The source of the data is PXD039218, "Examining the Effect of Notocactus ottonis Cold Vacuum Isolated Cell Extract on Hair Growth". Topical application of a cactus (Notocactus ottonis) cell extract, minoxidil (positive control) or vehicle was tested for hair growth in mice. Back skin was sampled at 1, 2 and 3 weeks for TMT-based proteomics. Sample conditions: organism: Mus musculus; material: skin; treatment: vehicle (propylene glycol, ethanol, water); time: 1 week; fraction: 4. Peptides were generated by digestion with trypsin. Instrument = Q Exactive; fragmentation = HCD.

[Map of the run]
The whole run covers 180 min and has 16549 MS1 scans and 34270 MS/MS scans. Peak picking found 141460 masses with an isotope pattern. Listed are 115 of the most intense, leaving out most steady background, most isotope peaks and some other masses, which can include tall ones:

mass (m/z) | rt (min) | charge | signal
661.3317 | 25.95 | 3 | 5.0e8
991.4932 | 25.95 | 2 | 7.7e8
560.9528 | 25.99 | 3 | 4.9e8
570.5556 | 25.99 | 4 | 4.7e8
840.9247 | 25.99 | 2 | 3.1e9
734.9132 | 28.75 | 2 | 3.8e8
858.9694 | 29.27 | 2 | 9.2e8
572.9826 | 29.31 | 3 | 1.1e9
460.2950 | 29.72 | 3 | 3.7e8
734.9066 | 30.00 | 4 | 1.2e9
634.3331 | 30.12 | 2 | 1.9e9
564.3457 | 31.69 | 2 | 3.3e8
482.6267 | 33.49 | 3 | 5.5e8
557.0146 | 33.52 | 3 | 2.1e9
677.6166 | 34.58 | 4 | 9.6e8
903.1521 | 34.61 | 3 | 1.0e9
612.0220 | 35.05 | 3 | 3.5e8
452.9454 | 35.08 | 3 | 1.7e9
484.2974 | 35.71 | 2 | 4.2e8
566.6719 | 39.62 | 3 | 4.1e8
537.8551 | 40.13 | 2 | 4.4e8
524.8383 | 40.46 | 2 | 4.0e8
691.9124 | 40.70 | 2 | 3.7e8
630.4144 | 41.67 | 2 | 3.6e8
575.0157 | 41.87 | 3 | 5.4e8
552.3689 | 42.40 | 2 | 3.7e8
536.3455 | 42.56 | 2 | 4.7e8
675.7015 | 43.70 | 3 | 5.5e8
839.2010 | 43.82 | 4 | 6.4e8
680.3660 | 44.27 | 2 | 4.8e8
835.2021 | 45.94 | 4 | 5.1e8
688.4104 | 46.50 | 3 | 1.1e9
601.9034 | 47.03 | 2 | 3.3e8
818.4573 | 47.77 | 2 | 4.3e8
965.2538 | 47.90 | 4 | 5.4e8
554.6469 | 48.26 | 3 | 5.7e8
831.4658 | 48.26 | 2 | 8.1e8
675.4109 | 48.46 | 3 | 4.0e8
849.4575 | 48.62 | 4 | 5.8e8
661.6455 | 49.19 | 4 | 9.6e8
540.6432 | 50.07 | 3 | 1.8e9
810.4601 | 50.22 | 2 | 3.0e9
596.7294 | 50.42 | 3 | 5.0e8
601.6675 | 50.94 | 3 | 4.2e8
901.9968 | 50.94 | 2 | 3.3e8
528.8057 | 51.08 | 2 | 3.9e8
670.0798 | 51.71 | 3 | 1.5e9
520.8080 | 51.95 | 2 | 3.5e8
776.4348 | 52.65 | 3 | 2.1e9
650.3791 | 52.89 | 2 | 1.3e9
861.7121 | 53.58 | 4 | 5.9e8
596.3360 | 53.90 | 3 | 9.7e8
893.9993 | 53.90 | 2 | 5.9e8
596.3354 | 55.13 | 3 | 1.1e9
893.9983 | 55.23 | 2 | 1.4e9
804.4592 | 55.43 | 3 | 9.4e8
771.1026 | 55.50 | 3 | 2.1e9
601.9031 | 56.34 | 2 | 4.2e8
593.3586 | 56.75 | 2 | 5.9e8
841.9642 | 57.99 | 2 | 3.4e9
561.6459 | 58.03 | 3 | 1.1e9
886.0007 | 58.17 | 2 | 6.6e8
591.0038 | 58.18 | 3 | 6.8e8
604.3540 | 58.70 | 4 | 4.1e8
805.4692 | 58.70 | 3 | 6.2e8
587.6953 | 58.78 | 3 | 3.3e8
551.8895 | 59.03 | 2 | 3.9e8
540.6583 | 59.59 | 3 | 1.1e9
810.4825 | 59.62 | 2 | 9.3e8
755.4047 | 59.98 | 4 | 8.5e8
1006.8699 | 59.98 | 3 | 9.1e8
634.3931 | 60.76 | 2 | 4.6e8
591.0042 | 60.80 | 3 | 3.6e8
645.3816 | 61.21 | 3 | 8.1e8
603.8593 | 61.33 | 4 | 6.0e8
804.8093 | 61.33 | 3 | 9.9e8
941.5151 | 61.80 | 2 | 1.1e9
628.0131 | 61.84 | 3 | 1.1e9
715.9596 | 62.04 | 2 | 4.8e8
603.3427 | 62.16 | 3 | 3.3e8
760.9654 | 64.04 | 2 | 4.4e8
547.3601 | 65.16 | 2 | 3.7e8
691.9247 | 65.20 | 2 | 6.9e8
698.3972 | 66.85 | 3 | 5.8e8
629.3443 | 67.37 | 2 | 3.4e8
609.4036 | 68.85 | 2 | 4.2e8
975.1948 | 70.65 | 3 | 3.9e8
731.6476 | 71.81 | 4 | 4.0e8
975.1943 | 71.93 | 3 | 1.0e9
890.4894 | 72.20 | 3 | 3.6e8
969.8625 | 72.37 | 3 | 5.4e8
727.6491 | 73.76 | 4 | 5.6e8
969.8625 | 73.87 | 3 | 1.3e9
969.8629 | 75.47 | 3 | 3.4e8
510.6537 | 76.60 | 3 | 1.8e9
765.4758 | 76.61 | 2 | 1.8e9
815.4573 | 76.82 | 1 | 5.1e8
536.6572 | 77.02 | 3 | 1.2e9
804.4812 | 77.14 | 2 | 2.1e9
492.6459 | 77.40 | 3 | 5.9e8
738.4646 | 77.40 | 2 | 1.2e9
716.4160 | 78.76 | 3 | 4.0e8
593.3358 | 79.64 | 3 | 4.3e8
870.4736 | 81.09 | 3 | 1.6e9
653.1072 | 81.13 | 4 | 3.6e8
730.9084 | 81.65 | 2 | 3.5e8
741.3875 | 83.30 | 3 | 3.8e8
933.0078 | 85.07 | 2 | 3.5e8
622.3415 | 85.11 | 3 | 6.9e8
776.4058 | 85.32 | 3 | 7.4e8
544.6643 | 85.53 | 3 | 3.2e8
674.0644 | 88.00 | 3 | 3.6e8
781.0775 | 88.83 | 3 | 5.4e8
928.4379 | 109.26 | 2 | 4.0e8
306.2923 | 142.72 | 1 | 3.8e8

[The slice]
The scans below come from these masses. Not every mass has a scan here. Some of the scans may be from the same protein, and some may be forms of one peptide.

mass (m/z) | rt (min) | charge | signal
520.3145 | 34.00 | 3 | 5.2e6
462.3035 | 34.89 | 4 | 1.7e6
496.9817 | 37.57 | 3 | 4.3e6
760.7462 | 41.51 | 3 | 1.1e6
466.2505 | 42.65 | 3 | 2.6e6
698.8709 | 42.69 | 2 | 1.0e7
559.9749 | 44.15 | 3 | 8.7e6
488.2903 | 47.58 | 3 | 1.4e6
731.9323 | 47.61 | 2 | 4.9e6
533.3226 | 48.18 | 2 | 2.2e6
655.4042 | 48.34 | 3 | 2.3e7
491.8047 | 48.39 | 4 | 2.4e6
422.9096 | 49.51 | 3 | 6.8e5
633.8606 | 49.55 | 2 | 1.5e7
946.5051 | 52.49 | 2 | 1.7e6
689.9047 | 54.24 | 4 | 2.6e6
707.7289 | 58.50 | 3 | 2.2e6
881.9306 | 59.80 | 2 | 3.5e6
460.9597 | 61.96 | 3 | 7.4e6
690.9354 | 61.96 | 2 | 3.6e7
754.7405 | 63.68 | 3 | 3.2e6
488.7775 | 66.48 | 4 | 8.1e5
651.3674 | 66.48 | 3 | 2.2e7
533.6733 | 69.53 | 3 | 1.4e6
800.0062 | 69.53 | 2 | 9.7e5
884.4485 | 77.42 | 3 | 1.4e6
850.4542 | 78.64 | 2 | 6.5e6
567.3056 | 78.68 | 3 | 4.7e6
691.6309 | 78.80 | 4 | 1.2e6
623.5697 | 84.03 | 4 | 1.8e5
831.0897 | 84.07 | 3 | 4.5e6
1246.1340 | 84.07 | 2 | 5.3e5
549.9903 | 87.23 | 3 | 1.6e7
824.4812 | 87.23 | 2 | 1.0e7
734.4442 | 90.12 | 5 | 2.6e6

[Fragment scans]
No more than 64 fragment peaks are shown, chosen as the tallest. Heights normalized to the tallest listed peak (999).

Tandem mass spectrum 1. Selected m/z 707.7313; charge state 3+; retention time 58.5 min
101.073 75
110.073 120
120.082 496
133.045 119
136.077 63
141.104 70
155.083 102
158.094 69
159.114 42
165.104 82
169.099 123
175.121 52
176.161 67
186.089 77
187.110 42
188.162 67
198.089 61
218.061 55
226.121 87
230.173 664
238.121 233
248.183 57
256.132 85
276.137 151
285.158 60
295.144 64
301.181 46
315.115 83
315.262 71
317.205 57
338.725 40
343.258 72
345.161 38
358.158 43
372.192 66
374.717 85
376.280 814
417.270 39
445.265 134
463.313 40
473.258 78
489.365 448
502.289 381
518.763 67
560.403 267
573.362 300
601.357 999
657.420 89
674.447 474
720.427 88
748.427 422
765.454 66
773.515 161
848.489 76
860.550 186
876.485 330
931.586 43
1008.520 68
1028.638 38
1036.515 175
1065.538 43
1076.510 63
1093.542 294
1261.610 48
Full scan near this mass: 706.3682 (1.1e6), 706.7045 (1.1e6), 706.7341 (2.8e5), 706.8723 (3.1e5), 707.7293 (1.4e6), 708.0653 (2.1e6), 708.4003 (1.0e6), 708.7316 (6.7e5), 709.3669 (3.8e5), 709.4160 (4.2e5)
Shortlist:
#1 (tmt)-SQGVFQC(cam)GPASVNAIK(tmt) (99%)
From: Protein-glutamine gamma-glutamyltransferase E (Tgm3, Q08189, Mus musculus)
Peaks accounted for:
immonium Q 101.073
immonium F 120.082
immonium C(cam) 133.045
int. PA-CO 141.104
int. GP 155.083
int. QG-CO 158.094
int. SV-CO 159.114
int. PA 169.099
int. QG 186.089
int. SV 187.110
int. C(cam)G 218.061
int. GPA 226.121
tag ion 230.173
int. PAS-H2O 238.121
int. PAS 256.132
int. FQ 276.137
int. QGV 285.158
int. C(cam)GP 315.115
b1 317.205
int. ASVN 372.192
y1 376.280
a2 417.270
b2 445.265
y2 489.365
b3 502.289
y3 560.403
a4 573.362
b4 601.357
y4-NH3 657.420
y4 674.447
a5 720.427
b5 748.427
y5 773.515
a6 848.489
y6 860.550
b6 876.485
y7 931.586
a7 1008.520
y8 1028.638
b7 1036.515
a8 1065.538
b8-NH3 1076.510
b8 1093.542

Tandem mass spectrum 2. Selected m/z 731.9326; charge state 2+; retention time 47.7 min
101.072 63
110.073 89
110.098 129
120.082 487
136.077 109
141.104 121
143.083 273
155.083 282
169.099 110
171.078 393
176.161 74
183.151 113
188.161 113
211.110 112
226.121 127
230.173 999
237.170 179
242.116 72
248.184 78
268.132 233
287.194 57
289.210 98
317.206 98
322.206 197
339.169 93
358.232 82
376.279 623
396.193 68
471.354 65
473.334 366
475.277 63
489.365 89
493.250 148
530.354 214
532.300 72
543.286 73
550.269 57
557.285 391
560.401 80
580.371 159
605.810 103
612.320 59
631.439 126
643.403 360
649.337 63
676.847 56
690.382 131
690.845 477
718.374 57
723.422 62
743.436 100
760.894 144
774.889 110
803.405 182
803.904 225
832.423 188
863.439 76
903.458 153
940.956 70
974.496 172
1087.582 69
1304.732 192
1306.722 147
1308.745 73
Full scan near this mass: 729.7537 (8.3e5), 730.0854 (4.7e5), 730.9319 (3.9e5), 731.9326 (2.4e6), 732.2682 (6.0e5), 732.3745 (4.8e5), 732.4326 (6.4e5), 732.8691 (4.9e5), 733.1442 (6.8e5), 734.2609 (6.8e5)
Shortlist:
#1 (tmt)-STGGWNAALK(tmt) (99%)
From: Protein-glutamine gamma-glutamyltransferase E (Tgm3, Q08189, Mus musculus)
Peaks accounted for:
tag ion 230.173
a1 289.210
b1 317.206
y1 376.279
y2-H2O 471.354
b3 475.277
y2 489.365
b4 532.300
y3 560.401
y4 631.439
a5 690.382
b5 718.374
prec-NH3²⁺ 723.422
b6 832.423
b7 903.458
b8 974.496
b9 1087.582

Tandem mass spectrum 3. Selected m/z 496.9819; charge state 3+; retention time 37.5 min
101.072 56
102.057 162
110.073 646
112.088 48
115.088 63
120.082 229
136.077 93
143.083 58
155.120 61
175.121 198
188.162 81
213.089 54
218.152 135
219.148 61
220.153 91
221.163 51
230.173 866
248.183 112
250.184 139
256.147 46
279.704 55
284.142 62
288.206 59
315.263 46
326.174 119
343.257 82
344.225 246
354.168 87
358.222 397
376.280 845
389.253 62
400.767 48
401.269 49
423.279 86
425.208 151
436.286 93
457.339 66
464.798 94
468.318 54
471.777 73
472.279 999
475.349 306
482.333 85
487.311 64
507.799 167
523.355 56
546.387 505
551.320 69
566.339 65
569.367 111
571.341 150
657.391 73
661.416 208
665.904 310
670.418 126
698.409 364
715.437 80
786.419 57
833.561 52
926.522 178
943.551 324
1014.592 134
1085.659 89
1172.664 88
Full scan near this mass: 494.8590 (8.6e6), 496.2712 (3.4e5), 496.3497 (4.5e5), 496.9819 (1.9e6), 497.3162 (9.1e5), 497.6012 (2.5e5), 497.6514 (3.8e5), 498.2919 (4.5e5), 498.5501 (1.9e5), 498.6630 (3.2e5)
Shortlist:
#1 (tmt)-LRSEIDAVK(tmt) (99%)
From: Keratin, type II cytoskeletal 75 (Krt75, Q8BGZ7, Mus musculus) (or a close relative)
Peaks accounted for:
immonium E 102.057
immonium R-NH3 112.088
tag ion 230.173
b2²⁺ 250.184
a1 315.263
b1 343.257
b4²⁺ 358.222
y1 376.280
y2-H2O 457.339
b6²⁺ 472.279
y2 475.349
b2-NH3 482.333
b7²⁺ 507.799
y3 546.387
b3-NH3 569.367
y4 661.416
b4-NH3 698.409
b4 715.437
b6-NH3 926.522
b6 943.551
b7 1014.592

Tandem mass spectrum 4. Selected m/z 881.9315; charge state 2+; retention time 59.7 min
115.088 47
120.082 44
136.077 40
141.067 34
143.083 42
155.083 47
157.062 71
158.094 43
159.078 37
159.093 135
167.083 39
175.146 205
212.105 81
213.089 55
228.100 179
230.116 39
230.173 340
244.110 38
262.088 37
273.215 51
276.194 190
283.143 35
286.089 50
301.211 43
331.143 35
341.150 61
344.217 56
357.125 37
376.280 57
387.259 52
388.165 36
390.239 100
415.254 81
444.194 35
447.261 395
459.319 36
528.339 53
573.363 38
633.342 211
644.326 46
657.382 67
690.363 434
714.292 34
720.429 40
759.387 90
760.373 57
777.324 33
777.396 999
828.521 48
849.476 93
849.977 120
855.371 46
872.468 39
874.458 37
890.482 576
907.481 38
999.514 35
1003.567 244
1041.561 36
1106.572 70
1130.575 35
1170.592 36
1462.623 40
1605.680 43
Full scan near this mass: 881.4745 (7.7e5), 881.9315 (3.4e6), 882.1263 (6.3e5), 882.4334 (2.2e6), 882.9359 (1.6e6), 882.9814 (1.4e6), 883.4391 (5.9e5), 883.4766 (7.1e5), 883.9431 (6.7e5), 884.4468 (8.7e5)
Shortlist: no peptide assigned

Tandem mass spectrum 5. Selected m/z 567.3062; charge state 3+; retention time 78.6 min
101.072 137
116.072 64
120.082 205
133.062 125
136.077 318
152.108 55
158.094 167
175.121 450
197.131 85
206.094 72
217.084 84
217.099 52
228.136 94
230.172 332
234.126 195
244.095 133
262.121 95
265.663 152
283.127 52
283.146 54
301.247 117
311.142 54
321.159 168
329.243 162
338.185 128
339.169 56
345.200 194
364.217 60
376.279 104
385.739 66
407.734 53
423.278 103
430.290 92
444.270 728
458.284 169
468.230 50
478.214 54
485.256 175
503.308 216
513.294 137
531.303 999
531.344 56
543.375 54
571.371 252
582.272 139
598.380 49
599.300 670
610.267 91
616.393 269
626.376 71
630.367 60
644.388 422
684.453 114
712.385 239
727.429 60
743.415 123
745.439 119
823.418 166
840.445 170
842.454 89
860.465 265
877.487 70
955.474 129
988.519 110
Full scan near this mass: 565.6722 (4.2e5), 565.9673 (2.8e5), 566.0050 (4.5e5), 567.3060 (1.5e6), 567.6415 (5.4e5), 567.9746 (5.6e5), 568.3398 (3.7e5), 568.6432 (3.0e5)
Shortlist:
#1 (tmt)-VDSLTDQINFYR (99%)
From: Keratin, type II cytoskeletal 75 (Krt75, Q8BGZ7, Mus musculus) (or a close relative)
Peaks accounted for:
immonium Q 101.072
immonium F 120.082
immonium Y 136.077
y1-NH3 158.094
y1 175.121
int. TD 217.084
int. IN 228.136
tag ion 230.172
int. NF-CO 234.126
int. DQ 244.095
int. NF 262.121
int. FY-CO 283.146
a1 301.247
int. FY 311.142
y2-NH3 321.159
b1 329.243
y2 338.185
b2 444.270
y3-NH3 468.230
y3 485.256
a3 503.308
b3-H2O 513.294
b3 531.303
y4-NH3 582.272
y4 599.300
a4 616.393
b4-H2O 626.376
b4 644.388
y5 712.385
b5-H2O 727.429
b5 745.439
y6-NH3 823.418
y6 840.445
b6-H2O 842.454
b6 860.465
y7 955.474
b7 988.519

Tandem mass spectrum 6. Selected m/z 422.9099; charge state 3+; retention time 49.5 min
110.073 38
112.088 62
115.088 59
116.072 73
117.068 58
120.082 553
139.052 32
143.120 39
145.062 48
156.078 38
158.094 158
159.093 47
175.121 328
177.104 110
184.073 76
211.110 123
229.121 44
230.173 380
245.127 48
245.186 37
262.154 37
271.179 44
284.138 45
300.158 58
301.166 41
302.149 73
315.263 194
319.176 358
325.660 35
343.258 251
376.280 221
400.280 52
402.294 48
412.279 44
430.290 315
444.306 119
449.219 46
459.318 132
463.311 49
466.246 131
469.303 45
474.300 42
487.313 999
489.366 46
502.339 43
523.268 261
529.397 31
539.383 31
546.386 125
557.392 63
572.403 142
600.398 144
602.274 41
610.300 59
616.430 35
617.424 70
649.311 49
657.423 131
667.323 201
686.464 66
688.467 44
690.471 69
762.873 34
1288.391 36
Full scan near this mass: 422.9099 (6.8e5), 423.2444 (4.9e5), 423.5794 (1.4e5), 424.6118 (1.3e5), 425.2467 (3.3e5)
Shortlist:
#1 (tmt)-ISGIGSGFGSR (99%)
From: Keratin, type II cytoskeletal 75 (Krt75, Q8BGZ7, Mus musculus) (or a close relative)
Peaks accounted for:
immonium R-NH3 112.088
int. SG-CO 117.068
immonium F 120.082
int. SG 145.062
y1-NH3 158.094
y1 175.121
tag ion 230.173
y2-NH3 245.127
y2 262.154
y3-H2O 301.166
y3-NH3 302.149
a1 315.263
y3 319.176
b1 343.258
a2 402.294
b2-H2O 412.279
b2 430.290
y4-NH3 449.219
a3 459.318
y4 466.246
b3-H2O 469.303
b3 487.313
y5 523.268
a4 572.403
b4 600.398
y6 610.300
y7-H2O 649.311
b5 657.423
y7 667.323

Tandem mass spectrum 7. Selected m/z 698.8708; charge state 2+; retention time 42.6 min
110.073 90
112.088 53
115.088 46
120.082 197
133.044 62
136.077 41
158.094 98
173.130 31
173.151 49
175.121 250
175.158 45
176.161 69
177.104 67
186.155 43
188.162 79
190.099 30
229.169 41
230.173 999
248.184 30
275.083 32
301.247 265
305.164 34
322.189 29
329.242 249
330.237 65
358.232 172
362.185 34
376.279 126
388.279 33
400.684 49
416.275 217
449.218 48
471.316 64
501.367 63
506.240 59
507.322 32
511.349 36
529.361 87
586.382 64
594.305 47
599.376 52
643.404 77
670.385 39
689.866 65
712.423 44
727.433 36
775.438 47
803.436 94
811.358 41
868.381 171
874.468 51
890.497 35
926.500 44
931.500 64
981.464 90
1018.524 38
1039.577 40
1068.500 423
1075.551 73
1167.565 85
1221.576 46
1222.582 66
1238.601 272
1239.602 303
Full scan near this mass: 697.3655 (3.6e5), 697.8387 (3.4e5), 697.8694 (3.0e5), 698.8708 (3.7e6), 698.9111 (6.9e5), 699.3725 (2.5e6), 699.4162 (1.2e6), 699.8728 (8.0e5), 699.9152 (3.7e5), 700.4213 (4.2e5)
Shortlist:
#1 (tmt)-VSIGGC(cam)AGSGFR (99%)
From: Keratin, type II cytoskeletal 75 (Krt75, Q8BGZ7, Mus musculus) (or a close relative)
Peaks accounted for:
immonium R-NH3 112.088
immonium F 120.082
immonium C(cam) 133.044
y1-NH3 158.094
y1 175.121
tag ion 230.173
int. GGC(cam) 275.083
a1 301.247
y2-NH3 305.164
y2 322.189
b1 329.242
y3-NH3 362.185
a2 388.279
b2 416.275
y4-NH3 449.218
a3 501.367
y5-NH3 506.240
b3-H2O 511.349
b3 529.361
b4 586.382
y6 594.305
b5 643.404
prec-H2O²⁺ 689.866
a6 775.438
b6 803.436
y8 811.358
y9 868.381
b7 874.468
b8 931.500
y10 981.464
b9 1018.524
y11 1068.500
b10 1075.551

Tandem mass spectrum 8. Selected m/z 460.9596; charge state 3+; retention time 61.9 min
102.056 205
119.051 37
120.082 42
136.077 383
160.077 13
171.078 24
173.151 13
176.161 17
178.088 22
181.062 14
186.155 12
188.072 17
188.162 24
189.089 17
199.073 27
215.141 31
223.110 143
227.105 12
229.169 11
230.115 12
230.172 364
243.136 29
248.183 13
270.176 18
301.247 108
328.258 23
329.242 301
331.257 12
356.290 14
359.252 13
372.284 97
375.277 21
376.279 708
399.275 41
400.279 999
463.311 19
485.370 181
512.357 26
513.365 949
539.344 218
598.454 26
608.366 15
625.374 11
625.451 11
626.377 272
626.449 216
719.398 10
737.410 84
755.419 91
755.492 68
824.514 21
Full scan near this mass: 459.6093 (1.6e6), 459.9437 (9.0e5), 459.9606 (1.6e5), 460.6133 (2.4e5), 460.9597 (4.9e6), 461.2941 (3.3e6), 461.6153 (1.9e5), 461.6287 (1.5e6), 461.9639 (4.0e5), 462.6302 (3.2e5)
Shortlist:
#1 (tmt)-VAIIESYK(tmt) (99%)
From: Platelet glycoprotein 4 (Cd36, Q08857, Mus musculus)
Peaks accounted for:
immonium E 102.056
immonium Y 136.077
int. IE-CO 215.141
tag ion 230.172
int. IE 243.136
y2²⁺ 270.176
a1 301.247
b1 329.242
y1-NH3 359.252
a2 372.284
y1 376.279
b2 400.279
a3 485.370
b3 513.365
y2 539.344
a4 598.454
y3-H2O 608.366
y3 626.377
b4 626.449
y4-H2O 737.410
y4 755.419
b5 755.492
b6-H2O 824.514

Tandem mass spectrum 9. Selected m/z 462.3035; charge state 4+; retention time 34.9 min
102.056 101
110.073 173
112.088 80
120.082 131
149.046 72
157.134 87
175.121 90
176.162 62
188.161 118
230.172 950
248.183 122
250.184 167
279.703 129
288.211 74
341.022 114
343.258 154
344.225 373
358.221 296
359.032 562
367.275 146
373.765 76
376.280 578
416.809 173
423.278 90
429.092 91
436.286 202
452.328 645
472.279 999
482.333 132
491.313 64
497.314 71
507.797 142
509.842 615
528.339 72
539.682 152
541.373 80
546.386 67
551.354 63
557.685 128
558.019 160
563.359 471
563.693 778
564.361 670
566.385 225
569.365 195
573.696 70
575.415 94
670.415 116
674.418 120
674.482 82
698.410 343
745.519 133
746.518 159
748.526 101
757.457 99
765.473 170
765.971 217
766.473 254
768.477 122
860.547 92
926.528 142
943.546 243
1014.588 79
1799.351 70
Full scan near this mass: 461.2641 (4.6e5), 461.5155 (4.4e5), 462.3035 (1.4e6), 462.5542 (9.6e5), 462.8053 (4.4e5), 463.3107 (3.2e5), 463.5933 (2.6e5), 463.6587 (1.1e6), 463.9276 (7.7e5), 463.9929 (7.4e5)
Compared with scan 3, this peptide measures about 357.26 Da heavier. The peaks in common include scan 3's b1, b2²⁺, b4²⁺, b6, b6²⁺, b7, b7²⁺ and y1.
Shortlist:
#1 (tmt)-LRSEIDAVK(tmt)K(tmt) (99%)
From: Keratin, type II cytoskeletal 75 (Krt75, Q8BGZ7, Mus musculus) (or a close relative)
Peaks accounted for:
immonium E 102.056
immonium R-NH3 112.088
tag ion 230.172
b2²⁺ 250.184
b1 343.258
b4²⁺ 358.221
y2²⁺ 367.275
y1 376.280
y3²⁺ 416.809
y4²⁺ 452.328
b6²⁺ 472.279
b2-NH3 482.333
b7²⁺ 507.797
y5²⁺ 509.842
y6²⁺ 566.385
b3-NH3 569.365
y8²⁺ 674.418
b4-NH3 698.410
b6-NH3 926.528
b6 943.546
b7 1014.588

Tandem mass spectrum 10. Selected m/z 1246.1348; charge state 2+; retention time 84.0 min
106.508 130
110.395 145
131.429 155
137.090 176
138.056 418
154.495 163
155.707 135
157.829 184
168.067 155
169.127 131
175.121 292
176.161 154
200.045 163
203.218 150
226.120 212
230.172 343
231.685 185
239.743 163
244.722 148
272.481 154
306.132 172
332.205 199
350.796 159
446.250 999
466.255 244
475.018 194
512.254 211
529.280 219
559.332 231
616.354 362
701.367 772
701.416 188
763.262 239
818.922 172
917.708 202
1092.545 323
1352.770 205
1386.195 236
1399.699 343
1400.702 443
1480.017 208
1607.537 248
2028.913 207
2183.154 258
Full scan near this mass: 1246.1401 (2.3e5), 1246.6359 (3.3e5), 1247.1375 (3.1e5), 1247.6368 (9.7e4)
Shortlist:
#1 (tmt)-TDLGPTYN(deam)GWQVLDATPQER (85%)
From: Protein-glutamine gamma-glutamyltransferase E (Tgm3, Q08189, Mus musculus)
Peaks accounted for:
y1 175.121
tag ion 230.172
b2 446.250
y4-NH3 512.254
y4 529.280
b3 559.332
b4 616.354
y6 701.367
b8 1092.545
y12 1399.699
y12 iso1 1400.702

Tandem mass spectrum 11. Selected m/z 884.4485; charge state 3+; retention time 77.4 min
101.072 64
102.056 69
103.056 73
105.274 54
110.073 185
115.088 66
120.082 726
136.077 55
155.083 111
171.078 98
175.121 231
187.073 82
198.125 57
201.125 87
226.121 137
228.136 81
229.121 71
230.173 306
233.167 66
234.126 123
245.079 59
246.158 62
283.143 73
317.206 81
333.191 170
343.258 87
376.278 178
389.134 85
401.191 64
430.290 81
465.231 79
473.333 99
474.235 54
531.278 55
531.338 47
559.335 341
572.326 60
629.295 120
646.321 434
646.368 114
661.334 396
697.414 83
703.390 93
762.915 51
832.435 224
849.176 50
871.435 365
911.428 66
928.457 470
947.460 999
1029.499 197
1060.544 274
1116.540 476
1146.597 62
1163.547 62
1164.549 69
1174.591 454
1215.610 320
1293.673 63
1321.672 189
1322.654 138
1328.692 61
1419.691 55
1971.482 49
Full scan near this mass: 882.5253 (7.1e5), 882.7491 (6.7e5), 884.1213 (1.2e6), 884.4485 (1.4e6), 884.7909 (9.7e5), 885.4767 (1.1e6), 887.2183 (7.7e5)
Shortlist:
#1 (tmt)-SLESGEDLNFIVSTGPQPSESAR at M+2 (90%)
From: Protein-glutamine gamma-glutamyltransferase E (Tgm3, Q08189, Mus musculus)
Peaks accounted for:
immonium Q 101.072
immonium E 102.056
immonium F 120.082
int. GP 155.083
y1 175.121
int. GE 187.073
int. PQ-CO 198.125
int. DL-CO 201.125
int. PQ 226.121
int. LN 228.136
int. DL 229.121
tag ion 230.173
int. ED 245.079
y2 246.158
int. GPQ 283.143
b1 317.206
y3 333.191
int. SGED 389.134
b2 430.290
a3 531.338
b3 559.335
y6-NH3 629.295
y6 646.321
b4 646.368
b5 703.390
b6 832.435
y8 871.435
y9-NH3 911.428
y9 928.457
b7 947.460
y10 1029.499
b8 1060.544
y11 1116.540
a9 1146.597
b9 1174.591
y12 1215.610
a10 1293.673
b10 1321.672
y13 1328.692

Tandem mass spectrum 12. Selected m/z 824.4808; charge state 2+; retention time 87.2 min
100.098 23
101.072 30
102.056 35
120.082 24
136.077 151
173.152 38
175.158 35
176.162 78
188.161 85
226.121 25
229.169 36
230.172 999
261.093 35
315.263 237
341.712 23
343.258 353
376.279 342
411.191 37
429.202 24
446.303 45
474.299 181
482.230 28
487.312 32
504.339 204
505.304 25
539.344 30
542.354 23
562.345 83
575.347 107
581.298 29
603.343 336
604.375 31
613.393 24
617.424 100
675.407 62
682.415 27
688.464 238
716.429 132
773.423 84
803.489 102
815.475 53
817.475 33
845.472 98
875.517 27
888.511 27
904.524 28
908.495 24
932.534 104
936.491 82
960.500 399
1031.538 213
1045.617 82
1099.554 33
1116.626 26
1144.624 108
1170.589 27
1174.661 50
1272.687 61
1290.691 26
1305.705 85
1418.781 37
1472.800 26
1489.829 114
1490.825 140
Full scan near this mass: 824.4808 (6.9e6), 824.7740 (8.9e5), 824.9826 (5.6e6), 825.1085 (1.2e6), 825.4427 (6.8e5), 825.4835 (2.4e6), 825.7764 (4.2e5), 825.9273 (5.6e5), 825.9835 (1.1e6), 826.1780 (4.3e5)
Shortlist:
#1 (tmt)-LMELEDALQK(tmt) (99%)
From: Keratin, type II cytoskeletal 75 (Krt75, Q8BGZ7, Mus musculus) (or a close relative)
Peaks accounted for:
immonium Q 101.072
immonium E 102.056
tag ion 230.172
int. ME 261.093
a1 315.263
b1 343.258
y1 376.279
int. LEDA 429.202
a2 446.303
b2 474.299
y2-NH3 487.312
y2 504.339
a3 575.347
b3 603.343
y3 617.424
y4 688.464
b4 716.429
y5 803.489
prec-H2O²⁺ 815.475
a5 817.475
b5 845.472
y6 932.534
b6 960.500
b7 1031.538
y7 1045.617
a8 1116.626
b8 1144.624
y8 1174.661
b9 1272.687
y9 1305.705
Apparently also in the isolation window: (tmt)-IAQAC(cam)YYALDQAAELGEK(tmt)/3 at m/z 824.77, with b3 542.354, y3 562.345, b4 613.393, b5 773.423, y6 875.517, b6 936.491, b7 1099.554, b8 1170.589

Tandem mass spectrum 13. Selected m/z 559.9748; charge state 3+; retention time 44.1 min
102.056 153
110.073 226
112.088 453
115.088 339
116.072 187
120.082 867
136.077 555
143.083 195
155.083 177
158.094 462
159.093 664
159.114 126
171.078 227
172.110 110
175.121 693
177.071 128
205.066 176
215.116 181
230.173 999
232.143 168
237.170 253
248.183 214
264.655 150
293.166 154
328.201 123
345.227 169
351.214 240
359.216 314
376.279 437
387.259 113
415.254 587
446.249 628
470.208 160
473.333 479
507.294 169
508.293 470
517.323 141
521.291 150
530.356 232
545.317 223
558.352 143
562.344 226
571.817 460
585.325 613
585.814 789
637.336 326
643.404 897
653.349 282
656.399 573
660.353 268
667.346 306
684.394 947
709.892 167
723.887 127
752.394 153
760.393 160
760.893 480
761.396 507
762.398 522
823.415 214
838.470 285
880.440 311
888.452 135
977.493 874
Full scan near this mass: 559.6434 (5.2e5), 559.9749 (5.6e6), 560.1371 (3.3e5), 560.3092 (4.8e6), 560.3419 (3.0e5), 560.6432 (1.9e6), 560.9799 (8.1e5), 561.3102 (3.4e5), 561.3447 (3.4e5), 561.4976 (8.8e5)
Shortlist:
#1 (tmt)-ESVRPGWEYLGR (99%)
From: Protein-cysteine N-palmitoyltransferase HHAT-like protein (Hhatl, Q9D1G3, Mus musculus)
Peaks accounted for:
immonium E 102.056
immonium R-NH3 112.088
immonium Y 136.077
int. PG 155.083
y1-NH3 158.094
immonium W 159.093
y1 175.121
y2-NH3 215.116
tag ion 230.173
y2 232.143
y3-NH3 328.201
y3 345.227
b4²⁺ 351.214
b1 359.216
b2 446.249
int. PGWE 470.208
y4 508.293
a3 517.323
b7²⁺ 521.291
b3 545.317
b8²⁺ 585.814
y5 637.336
y11²⁺ 660.353
b9²⁺ 667.346
b4-NH3 684.394
b10²⁺ 723.887
b11²⁺ 752.394
y6 823.415
b6-NH3 838.470
y7 880.440
y8 977.493

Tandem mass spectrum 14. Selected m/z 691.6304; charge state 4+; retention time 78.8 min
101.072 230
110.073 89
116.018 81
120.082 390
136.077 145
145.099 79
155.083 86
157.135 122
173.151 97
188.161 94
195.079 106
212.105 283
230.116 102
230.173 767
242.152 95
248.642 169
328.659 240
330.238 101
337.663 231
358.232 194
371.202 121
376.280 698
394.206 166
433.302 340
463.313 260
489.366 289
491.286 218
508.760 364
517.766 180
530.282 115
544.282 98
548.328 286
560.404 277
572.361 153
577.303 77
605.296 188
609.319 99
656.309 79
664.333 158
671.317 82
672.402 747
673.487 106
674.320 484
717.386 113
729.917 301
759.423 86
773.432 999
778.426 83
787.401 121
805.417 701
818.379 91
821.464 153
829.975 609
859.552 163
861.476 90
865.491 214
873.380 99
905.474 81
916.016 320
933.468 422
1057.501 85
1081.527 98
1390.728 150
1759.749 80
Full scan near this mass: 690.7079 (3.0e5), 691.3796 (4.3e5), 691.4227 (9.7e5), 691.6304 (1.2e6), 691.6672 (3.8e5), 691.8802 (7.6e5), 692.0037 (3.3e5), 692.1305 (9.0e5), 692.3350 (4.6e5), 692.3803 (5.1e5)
Shortlist:
#1 (tmt)-QC(cam)SSLQTAISDAEQRGELALK(tmt) (99%)
From: Keratin, type II cytoskeletal 75 (Krt75, Q8BGZ7, Mus musculus) (or a close relative)
Peaks accounted for:
immonium Q 101.072
int. QT-H2O 212.105
int. QT 230.116
tag ion 230.173
int. LQ 242.152
a1 330.238
b1 358.232
y1 376.280
y2 489.366
y3 560.404
y8²⁺ 572.361
a3 577.303
b3 605.296
y10²⁺ 672.402
y4 673.487
b4-H2O 674.320
y11²⁺ 729.917
y12²⁺ 773.432
b5-H2O 787.401
b5 805.417
y13-NH3²⁺ 821.464
y13²⁺ 829.975
y6 859.552
y14²⁺ 865.491
a6 905.474
y15²⁺ 916.016
b6 933.468

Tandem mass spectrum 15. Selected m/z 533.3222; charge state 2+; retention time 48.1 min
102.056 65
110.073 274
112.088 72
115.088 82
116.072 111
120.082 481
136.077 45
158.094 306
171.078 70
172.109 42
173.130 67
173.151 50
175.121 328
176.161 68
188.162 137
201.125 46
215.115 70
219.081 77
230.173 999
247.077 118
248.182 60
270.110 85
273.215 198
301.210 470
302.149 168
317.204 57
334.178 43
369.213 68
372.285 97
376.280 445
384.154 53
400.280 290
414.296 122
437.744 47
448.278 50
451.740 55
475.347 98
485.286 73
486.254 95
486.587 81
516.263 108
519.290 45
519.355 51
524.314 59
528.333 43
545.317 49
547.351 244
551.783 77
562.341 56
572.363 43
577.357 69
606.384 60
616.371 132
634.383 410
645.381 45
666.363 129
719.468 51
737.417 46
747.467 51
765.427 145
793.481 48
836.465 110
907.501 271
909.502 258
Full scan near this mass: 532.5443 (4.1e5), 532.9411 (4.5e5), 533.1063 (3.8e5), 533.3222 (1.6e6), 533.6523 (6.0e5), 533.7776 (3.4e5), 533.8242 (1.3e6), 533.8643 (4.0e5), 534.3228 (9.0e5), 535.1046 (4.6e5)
Shortlist:
#1 (tmt)-AVFSISGR (99%)
From: Protein-glutamine gamma-glutamyltransferase E (Tgm3, Q08189, Mus musculus)
Peaks accounted for:
immonium R-NH3 112.088
immonium F 120.082
y1-NH3 158.094
int. SI-CO 173.130
y1 175.121
int. SI 201.125
y2-NH3 215.115
tag ion 230.173
a1 273.215
b1 301.210
y3-NH3 302.149
int. VFS 334.178
a2 372.285
b2 400.280
y5 519.290
a3 519.355
prec-H2O²⁺ 524.314
b3 547.351
a4 606.384
b4-H2O 616.371
b4 634.383
y6 666.363
a5 719.468
b5 747.467
y7 765.427

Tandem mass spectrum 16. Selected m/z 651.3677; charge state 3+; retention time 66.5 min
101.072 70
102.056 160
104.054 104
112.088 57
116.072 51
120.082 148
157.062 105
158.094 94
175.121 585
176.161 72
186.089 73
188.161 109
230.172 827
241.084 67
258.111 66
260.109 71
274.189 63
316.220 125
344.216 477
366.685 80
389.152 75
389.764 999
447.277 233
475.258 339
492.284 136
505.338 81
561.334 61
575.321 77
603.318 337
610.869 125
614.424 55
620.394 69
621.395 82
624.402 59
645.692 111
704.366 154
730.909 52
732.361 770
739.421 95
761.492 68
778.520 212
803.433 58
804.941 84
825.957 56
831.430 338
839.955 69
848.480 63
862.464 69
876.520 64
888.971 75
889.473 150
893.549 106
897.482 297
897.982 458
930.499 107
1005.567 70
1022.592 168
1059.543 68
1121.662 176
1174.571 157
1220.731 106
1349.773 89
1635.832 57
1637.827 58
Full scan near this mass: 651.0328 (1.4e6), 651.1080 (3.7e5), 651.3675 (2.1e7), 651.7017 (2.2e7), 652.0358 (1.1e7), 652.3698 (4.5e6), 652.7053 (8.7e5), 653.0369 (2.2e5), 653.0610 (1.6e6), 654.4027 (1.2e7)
Shortlist:
#1 (tmt)-NMQEVVEDFK(tmt)VR (99%)
From: Keratin, type II cytoskeletal 75 (Krt75, Q8BGZ7, Mus musculus) (or a close relative)
Peaks accounted for:
immonium Q 101.072
immonium E 102.056
immonium M 104.054
immonium R-NH3 112.088
immonium F 120.082
y1-NH3 158.094
y1 175.121
tag ion 230.172
int. QE 258.111
int. MQ 260.109
y2 274.189
a1 316.220
b1 344.216
int. MQE 389.152
y4²⁺ 389.764
y5²⁺ 447.277
b2 475.258
int. FK(tmt) 505.338
y7²⁺ 561.334
a3 575.321
b3 603.318
y8²⁺ 610.869
y3-NH3 614.424
prec-NH3³⁺ 645.692
a4 704.366
y10-NH3²⁺ 730.909
b4 732.361
y10²⁺ 739.421
y4-NH3 761.492
y4 778.520
a5 803.433
y11²⁺ 804.941
b5 831.430
b10²⁺ 839.955
y5-NH3 876.520
y5 893.549
b6 930.499
y6-NH3 1005.567
y6 1022.592
b7 1059.543
y7 1121.662
b8 1174.571
y8 1220.731
y9 1349.773

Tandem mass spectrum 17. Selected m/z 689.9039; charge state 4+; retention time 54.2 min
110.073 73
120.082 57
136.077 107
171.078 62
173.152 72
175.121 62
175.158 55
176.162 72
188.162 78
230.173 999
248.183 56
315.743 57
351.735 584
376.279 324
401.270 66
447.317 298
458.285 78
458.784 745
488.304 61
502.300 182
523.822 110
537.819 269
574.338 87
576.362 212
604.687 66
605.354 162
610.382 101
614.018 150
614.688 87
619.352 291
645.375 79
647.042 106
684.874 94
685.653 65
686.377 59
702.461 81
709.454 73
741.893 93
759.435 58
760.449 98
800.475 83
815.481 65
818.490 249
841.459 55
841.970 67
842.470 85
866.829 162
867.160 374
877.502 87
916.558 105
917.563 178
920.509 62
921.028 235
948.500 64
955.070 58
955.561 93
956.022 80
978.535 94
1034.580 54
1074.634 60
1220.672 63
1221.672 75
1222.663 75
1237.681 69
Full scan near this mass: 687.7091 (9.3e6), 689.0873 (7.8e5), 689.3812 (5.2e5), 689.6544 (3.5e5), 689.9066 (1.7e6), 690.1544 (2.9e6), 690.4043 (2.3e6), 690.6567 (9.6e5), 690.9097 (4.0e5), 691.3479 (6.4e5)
Shortlist:
#1 (tmt)-K(tmt)DVDSAYMNK(tmt)VELEAK(tmt) (99%)
From: Keratin, type II cytoskeletal 75 (Krt75, Q8BGZ7, Mus musculus) (or a close relative)
Peaks accounted for:
immonium Y 136.077
tag ion 230.173
b2²⁺ 351.735
y1 376.279
b3²⁺ 401.270
y2 447.317
b4²⁺ 458.784
b5²⁺ 502.300
b6²⁺ 537.819
y3 576.362
b10³⁺ 614.018
b7²⁺ 619.352
b11³⁺ 647.042
b8²⁺ 684.874
prec-NH3⁴⁺ 685.653
b2 702.461
b9²⁺ 741.893
y9²⁺ 760.449
y5-H2O 800.475
y5 818.490
y11²⁺ 877.502
b4 916.558
y6 917.563
y12²⁺ 921.028
y13²⁺ 978.535
b12²⁺ 1034.580
b6 1074.634
b7-NH3 1220.672
b7-NH3 iso1 1221.672

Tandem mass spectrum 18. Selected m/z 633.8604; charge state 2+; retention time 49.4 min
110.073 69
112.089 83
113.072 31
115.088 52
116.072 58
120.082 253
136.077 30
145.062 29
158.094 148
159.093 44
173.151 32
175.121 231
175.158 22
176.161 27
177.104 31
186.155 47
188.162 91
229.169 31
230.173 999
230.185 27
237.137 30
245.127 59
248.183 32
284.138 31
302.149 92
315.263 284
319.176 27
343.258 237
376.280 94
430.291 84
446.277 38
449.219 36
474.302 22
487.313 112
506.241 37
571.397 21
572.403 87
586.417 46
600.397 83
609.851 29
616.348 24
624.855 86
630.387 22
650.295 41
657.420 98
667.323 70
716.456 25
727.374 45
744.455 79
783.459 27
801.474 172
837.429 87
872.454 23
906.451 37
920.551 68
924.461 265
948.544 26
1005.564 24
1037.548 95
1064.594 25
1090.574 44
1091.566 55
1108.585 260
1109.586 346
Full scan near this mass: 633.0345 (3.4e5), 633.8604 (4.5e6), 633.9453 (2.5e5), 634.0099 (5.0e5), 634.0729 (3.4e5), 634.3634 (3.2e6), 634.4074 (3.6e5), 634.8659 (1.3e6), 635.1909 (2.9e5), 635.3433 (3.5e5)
The same neutral mass as scan 6, at another charge and at about the same time. Shared peaks include that scan's b1, b2, b3, b4, b5, y1, y3 and y7.
Shortlist:
#1 (tmt)-ISGIGSGFGSR (99%)
From: Keratin, type II cytoskeletal 75 (Krt75, Q8BGZ7, Mus musculus) (or a close relative)
Peaks accounted for:
immonium R-NH3 112.089
immonium F 120.082
int. SG 145.062
y1-NH3 158.094
y1 175.121
tag ion 230.173
y2-NH3 245.127
y3-NH3 302.149
a1 315.263
y3 319.176
b1 343.258
b2 430.291
y4-NH3 449.219
b3 487.313
y5-NH3 506.241
a4 572.403
b4 600.397
prec-H2O²⁺ 624.855
y7-NH3 650.295
b5 657.420
y7 667.323
a6 716.456
b6 744.455
b7-H2O 783.459
b7 801.474
y9 837.429
y10-H2O 906.451
a8 920.551
y10 924.461
b8 948.544
b9 1005.564

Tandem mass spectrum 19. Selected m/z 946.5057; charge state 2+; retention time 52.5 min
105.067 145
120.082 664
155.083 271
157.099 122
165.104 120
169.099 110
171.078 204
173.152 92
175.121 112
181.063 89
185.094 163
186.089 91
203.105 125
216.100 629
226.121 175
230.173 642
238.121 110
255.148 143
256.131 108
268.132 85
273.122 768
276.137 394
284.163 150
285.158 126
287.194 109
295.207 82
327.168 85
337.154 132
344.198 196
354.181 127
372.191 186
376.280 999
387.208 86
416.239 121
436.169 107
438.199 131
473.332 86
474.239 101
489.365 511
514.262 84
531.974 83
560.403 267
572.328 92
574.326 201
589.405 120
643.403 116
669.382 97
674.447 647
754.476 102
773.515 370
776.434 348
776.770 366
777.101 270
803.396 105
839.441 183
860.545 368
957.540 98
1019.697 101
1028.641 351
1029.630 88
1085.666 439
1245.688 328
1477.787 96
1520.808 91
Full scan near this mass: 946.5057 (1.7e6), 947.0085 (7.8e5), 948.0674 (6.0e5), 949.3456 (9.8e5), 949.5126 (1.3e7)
Against scan 1, the neutral mass is about 229.18 Da lighter. Shared peaks include scan 1's y1, y2, y3, y4, y5, y6 and y8. Shifted by that mass: scan 1's b4 to 372.191.
Shortlist:
#1 SQGVFQC(cam)GPASVNAIK(tmt) (99%)
From: Protein-glutamine gamma-glutamyltransferase E (Tgm3, Q08189, Mus musculus)
Peaks accounted for:
immonium F 120.082
int. GP 155.083
int. GV 157.099
int. PA 169.099
int. QG 186.089
b2 216.100
int. GPA 226.121
tag ion 230.173
int. PAS-H2O 238.121
int. PAS 256.131
b3 273.122
int. FQ 276.137
int. QGV 285.158
a4 344.198
b4-H2O 354.181
b4 372.191
y1 376.280
int. FQC(cam) 436.169
y2 489.365
y3 560.403
y4 674.447
y5 773.515
y6 860.545
y8 1028.641
y9 1085.666
y10 1245.688

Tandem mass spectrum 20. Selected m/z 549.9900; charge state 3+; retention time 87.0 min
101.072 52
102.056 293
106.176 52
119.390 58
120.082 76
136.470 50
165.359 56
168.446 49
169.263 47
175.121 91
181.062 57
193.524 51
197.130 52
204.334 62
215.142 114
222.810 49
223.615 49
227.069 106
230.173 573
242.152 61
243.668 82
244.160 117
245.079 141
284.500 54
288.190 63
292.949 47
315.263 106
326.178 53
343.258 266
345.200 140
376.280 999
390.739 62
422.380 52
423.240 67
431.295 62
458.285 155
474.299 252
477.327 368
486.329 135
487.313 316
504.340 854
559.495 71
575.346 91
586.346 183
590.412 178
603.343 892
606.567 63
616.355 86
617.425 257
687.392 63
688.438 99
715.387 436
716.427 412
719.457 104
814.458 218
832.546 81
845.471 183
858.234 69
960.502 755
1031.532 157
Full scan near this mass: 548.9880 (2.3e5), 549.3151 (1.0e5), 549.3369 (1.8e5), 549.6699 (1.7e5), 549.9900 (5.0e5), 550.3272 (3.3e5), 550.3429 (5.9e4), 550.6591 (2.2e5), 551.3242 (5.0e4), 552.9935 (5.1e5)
Same neutral mass as scan 12, at another charge and at about the same time. Recurring here: scan 12's b3, b4, b5, b6, b7, y1, y2 and y3.
Shortlist:
#1 (tmt)-LMELEDALQK(tmt) (99%)
From: Keratin, type II cytoskeletal 75 (Krt75, Q8BGZ7, Mus musculus) (or a close relative)
Peaks accounted for:
immonium Q 101.072
immonium E 102.056
int. ED-H2O 227.069
tag ion 230.173
int. LQ 242.152
y2-NH3²⁺ 244.160
int. ED 245.079
a1 315.263
b1 343.258
y1 376.280
b2 474.299
y2-H2O 486.329
y2-NH3 487.313
y2 504.340
a3 575.346
b3 603.343
y3 617.425
a4 688.438
b4 716.427
b5 845.471
b6 960.502
b7 1031.532

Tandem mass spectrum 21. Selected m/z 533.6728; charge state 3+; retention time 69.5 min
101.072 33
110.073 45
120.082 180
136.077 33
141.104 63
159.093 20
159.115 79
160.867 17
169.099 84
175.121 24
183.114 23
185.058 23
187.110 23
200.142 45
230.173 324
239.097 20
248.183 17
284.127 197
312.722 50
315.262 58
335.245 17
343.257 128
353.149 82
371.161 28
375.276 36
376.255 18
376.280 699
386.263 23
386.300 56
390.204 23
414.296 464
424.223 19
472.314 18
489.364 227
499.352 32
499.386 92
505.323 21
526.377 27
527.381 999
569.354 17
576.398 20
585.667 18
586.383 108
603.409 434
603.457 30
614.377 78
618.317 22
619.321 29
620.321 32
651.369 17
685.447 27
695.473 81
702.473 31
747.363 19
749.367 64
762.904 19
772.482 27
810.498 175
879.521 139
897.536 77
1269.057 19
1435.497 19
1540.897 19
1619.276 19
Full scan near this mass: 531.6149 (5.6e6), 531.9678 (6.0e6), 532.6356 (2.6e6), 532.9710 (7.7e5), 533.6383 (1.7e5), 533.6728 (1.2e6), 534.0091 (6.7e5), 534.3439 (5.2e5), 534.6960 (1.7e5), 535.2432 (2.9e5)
Shortlist:
#1 (tmt)-LALPADSVNIK(tmt) (99%)
From: Cullin-5 (Cul5, Q9D5V5, Mus musculus)
Peaks accounted for:
int. PA-CO 141.104
int. SV-CO 159.115
int. PA 169.099
int. SV 187.110
tag ion 230.173
int. PAD 284.127
a1 315.262
b1 343.257
int. PADS 371.161
y1 376.280
a2 386.300
b2 414.296
y2 489.364
a3 499.386
b3 527.381
y3-NH3 586.383
y3 603.409
y4-NH3 685.447
b5 695.473
y4 702.473
y5-NH3 772.482
b6 810.498
b7-H2O 879.521
b7 897.536

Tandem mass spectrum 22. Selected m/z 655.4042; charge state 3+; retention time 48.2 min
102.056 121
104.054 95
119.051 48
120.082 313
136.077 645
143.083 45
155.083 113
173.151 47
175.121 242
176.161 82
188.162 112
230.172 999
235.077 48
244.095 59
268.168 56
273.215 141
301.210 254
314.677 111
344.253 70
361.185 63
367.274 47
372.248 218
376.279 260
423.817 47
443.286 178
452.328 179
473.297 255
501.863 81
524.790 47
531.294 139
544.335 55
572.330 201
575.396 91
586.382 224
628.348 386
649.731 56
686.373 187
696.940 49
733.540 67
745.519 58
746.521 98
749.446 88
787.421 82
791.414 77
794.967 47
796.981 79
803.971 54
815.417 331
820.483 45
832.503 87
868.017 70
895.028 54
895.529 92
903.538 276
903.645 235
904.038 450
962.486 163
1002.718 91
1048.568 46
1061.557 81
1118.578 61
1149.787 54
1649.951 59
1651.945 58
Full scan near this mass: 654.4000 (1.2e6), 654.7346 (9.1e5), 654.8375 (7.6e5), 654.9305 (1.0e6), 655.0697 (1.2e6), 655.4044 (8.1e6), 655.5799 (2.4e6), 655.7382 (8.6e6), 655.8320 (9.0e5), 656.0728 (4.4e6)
Shortlist:
#1 (tmt)-AAAENEFVGLK(tmt)K(tmt) (99%)
From: Keratin, type II cytoskeletal 75 (Krt75, Q8BGZ7, Mus musculus) (or a close relative)
Peaks accounted for:
immonium E 102.056
immonium F 120.082
tag ion 230.172
a1 273.215
b1 301.210
a2 344.253
y2²⁺ 367.274
b2 372.248
y1 376.279
y3²⁺ 423.817
b3 443.286
y4²⁺ 452.328
y5²⁺ 501.863
a4 544.335
b4 572.330
y6²⁺ 575.396
prec-NH3³⁺ 649.731
b5 686.373
y8²⁺ 696.940
y2 733.540
a6 787.421
b11²⁺ 794.967
y10²⁺ 796.981
b6 815.417
y11²⁺ 832.503
y4 903.645
b7 962.486
y5 1002.718
b8 1061.557
b9 1118.578
y6 1149.787

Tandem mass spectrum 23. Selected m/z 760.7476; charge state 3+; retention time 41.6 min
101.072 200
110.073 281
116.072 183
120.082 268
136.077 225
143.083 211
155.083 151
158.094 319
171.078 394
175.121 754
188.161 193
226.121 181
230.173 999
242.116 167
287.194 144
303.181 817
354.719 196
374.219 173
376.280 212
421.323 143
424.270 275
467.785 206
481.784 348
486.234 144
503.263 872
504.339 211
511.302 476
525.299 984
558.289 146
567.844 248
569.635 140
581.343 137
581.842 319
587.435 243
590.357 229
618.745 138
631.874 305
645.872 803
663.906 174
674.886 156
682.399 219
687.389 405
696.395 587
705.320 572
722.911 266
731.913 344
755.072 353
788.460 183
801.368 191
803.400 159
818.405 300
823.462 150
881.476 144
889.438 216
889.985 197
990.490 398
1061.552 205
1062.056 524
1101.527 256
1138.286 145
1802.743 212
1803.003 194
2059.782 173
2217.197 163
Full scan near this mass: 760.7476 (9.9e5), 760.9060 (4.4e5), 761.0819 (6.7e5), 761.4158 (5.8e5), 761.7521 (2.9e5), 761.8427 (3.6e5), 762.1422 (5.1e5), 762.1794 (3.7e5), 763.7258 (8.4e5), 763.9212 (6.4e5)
Shortlist:
#1 (tmt)-K(tmt)QC(cam)SSLQTAISDAEQR (99%)
From: Keratin, type II cytoskeletal 75 (Krt75, Q8BGZ7, Mus musculus) (or a close relative)
Peaks accounted for:
immonium Q 101.072
y1-NH3 158.094
y1 175.121
tag ion 230.173
y2 303.181
b4²⁺ 481.784
y4-NH3 486.234
y4 503.263
b5²⁺ 525.299
b6²⁺ 581.842
b1 587.435
b7²⁺ 645.872
b8-H2O²⁺ 687.389
b8²⁺ 696.395
y6 705.320
b9-H2O²⁺ 722.911
b9²⁺ 731.913
prec-NH3³⁺ 755.072
b10²⁺ 788.460
y7 818.405
b11-NH3²⁺ 823.462
y8 889.438
y9 990.490
y10-NH3 1101.527

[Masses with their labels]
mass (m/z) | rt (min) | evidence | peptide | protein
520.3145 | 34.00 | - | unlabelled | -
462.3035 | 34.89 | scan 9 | (tmt)-LRSEIDAVK(tmt)K(tmt) | Krt75 (or a close relative)
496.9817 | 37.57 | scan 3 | (tmt)-LRSEIDAVK(tmt) | Krt75 (or a close relative)
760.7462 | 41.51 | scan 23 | (tmt)-K(tmt)QC(cam)SSLQTAISDAEQR | Krt75 (or a close relative)
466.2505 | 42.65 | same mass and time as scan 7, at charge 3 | (tmt)-VSIGGC(cam)AGSGFR | Krt75 (or a close relative)
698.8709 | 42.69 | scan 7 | (tmt)-VSIGGC(cam)AGSGFR | Krt75 (or a close relative)
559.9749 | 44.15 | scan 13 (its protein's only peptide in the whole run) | (tmt)-ESVRPGWEYLGR | Hhatl (rests on one peptide)
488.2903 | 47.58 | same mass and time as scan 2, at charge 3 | (tmt)-STGGWNAALK(tmt) | Tgm3
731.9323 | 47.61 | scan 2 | (tmt)-STGGWNAALK(tmt) | Tgm3
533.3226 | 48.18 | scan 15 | (tmt)-AVFSISGR | Tgm3
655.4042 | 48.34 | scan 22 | (tmt)-AAAENEFVGLK(tmt)K(tmt) | Krt75 (or a close relative)
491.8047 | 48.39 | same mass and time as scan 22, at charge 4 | (tmt)-AAAENEFVGLK(tmt)K(tmt) | Krt75 (or a close relative)
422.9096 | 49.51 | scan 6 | (tmt)-ISGIGSGFGSR | Krt75 (or a close relative)
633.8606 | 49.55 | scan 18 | (tmt)-ISGIGSGFGSR | Krt75 (or a close relative)
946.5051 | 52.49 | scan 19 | SQGVFQC(cam)GPASVNAIK(tmt) | Tgm3
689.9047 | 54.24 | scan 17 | (tmt)-K(tmt)DVDSAYMNK(tmt)VELEAK(tmt) | Krt75 (or a close relative)
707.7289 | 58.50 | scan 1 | (tmt)-SQGVFQC(cam)GPASVNAIK(tmt) | Tgm3
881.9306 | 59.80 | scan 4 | unlabelled | -
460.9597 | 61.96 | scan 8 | (tmt)-VAIIESYK(tmt) | Cd36
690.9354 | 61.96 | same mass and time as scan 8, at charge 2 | (tmt)-VAIIESYK(tmt) | Cd36
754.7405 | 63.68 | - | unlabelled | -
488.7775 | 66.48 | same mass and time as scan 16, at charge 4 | (tmt)-NMQEVVEDFK(tmt)VR | Krt75 (or a close relative)
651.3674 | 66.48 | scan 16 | (tmt)-NMQEVVEDFK(tmt)VR | Krt75 (or a close relative)
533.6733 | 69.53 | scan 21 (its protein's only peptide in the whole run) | (tmt)-LALPADSVNIK(tmt) | Cul5 (rests on one peptide)
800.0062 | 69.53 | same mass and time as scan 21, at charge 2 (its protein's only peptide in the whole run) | (tmt)-LALPADSVNIK(tmt) | Cul5 (rests on one peptide)
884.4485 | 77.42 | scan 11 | (tmt)-SLESGEDLNFIVSTGPQPSESAR at M+2 | Tgm3
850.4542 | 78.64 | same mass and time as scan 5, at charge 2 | (tmt)-VDSLTDQINFYR | Krt75 (or a close relative)
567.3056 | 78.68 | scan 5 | (tmt)-VDSLTDQINFYR | Krt75 (or a close relative)
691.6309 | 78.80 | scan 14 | (tmt)-QC(cam)SSLQTAISDAEQRGELALK(tmt) | Krt75 (or a close relative)
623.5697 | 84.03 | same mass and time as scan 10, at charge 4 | (tmt)-TDLGPTYN(deam)GWQVLDATPQER | Tgm3
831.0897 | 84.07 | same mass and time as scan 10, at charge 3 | (tmt)-TDLGPTYN(deam)GWQVLDATPQER | Tgm3
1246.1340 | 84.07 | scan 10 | (tmt)-TDLGPTYN(deam)GWQVLDATPQER | Tgm3
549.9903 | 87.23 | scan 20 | (tmt)-LMELEDALQK(tmt) | Krt75 (or a close relative)
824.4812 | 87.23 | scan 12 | (tmt)-LMELEDALQK(tmt) | Krt75 (or a close relative)
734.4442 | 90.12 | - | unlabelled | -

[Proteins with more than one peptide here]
- Scans 1, 2, 10, 11, 15 and 19: 5 peptides of Protein-glutamine gamma-glutamyltransferase E (Tgm3, Q08189, Mus musculus). These scans cover residues 47-69, 72-89 and 341-376 of its 693 residues.
- Scans 3, 5, 6, 7, 9, 12, 14, 16, 17, 18, 20, 22 and 23: 11 peptides of Keratin, type II cytoskeletal 75 (Krt75, Q8BGZ7, Mus musculus). These scans cover residues 50-60, 71-82, 228-239, 248-286, 378-408 and 414-423 of its 551 residues.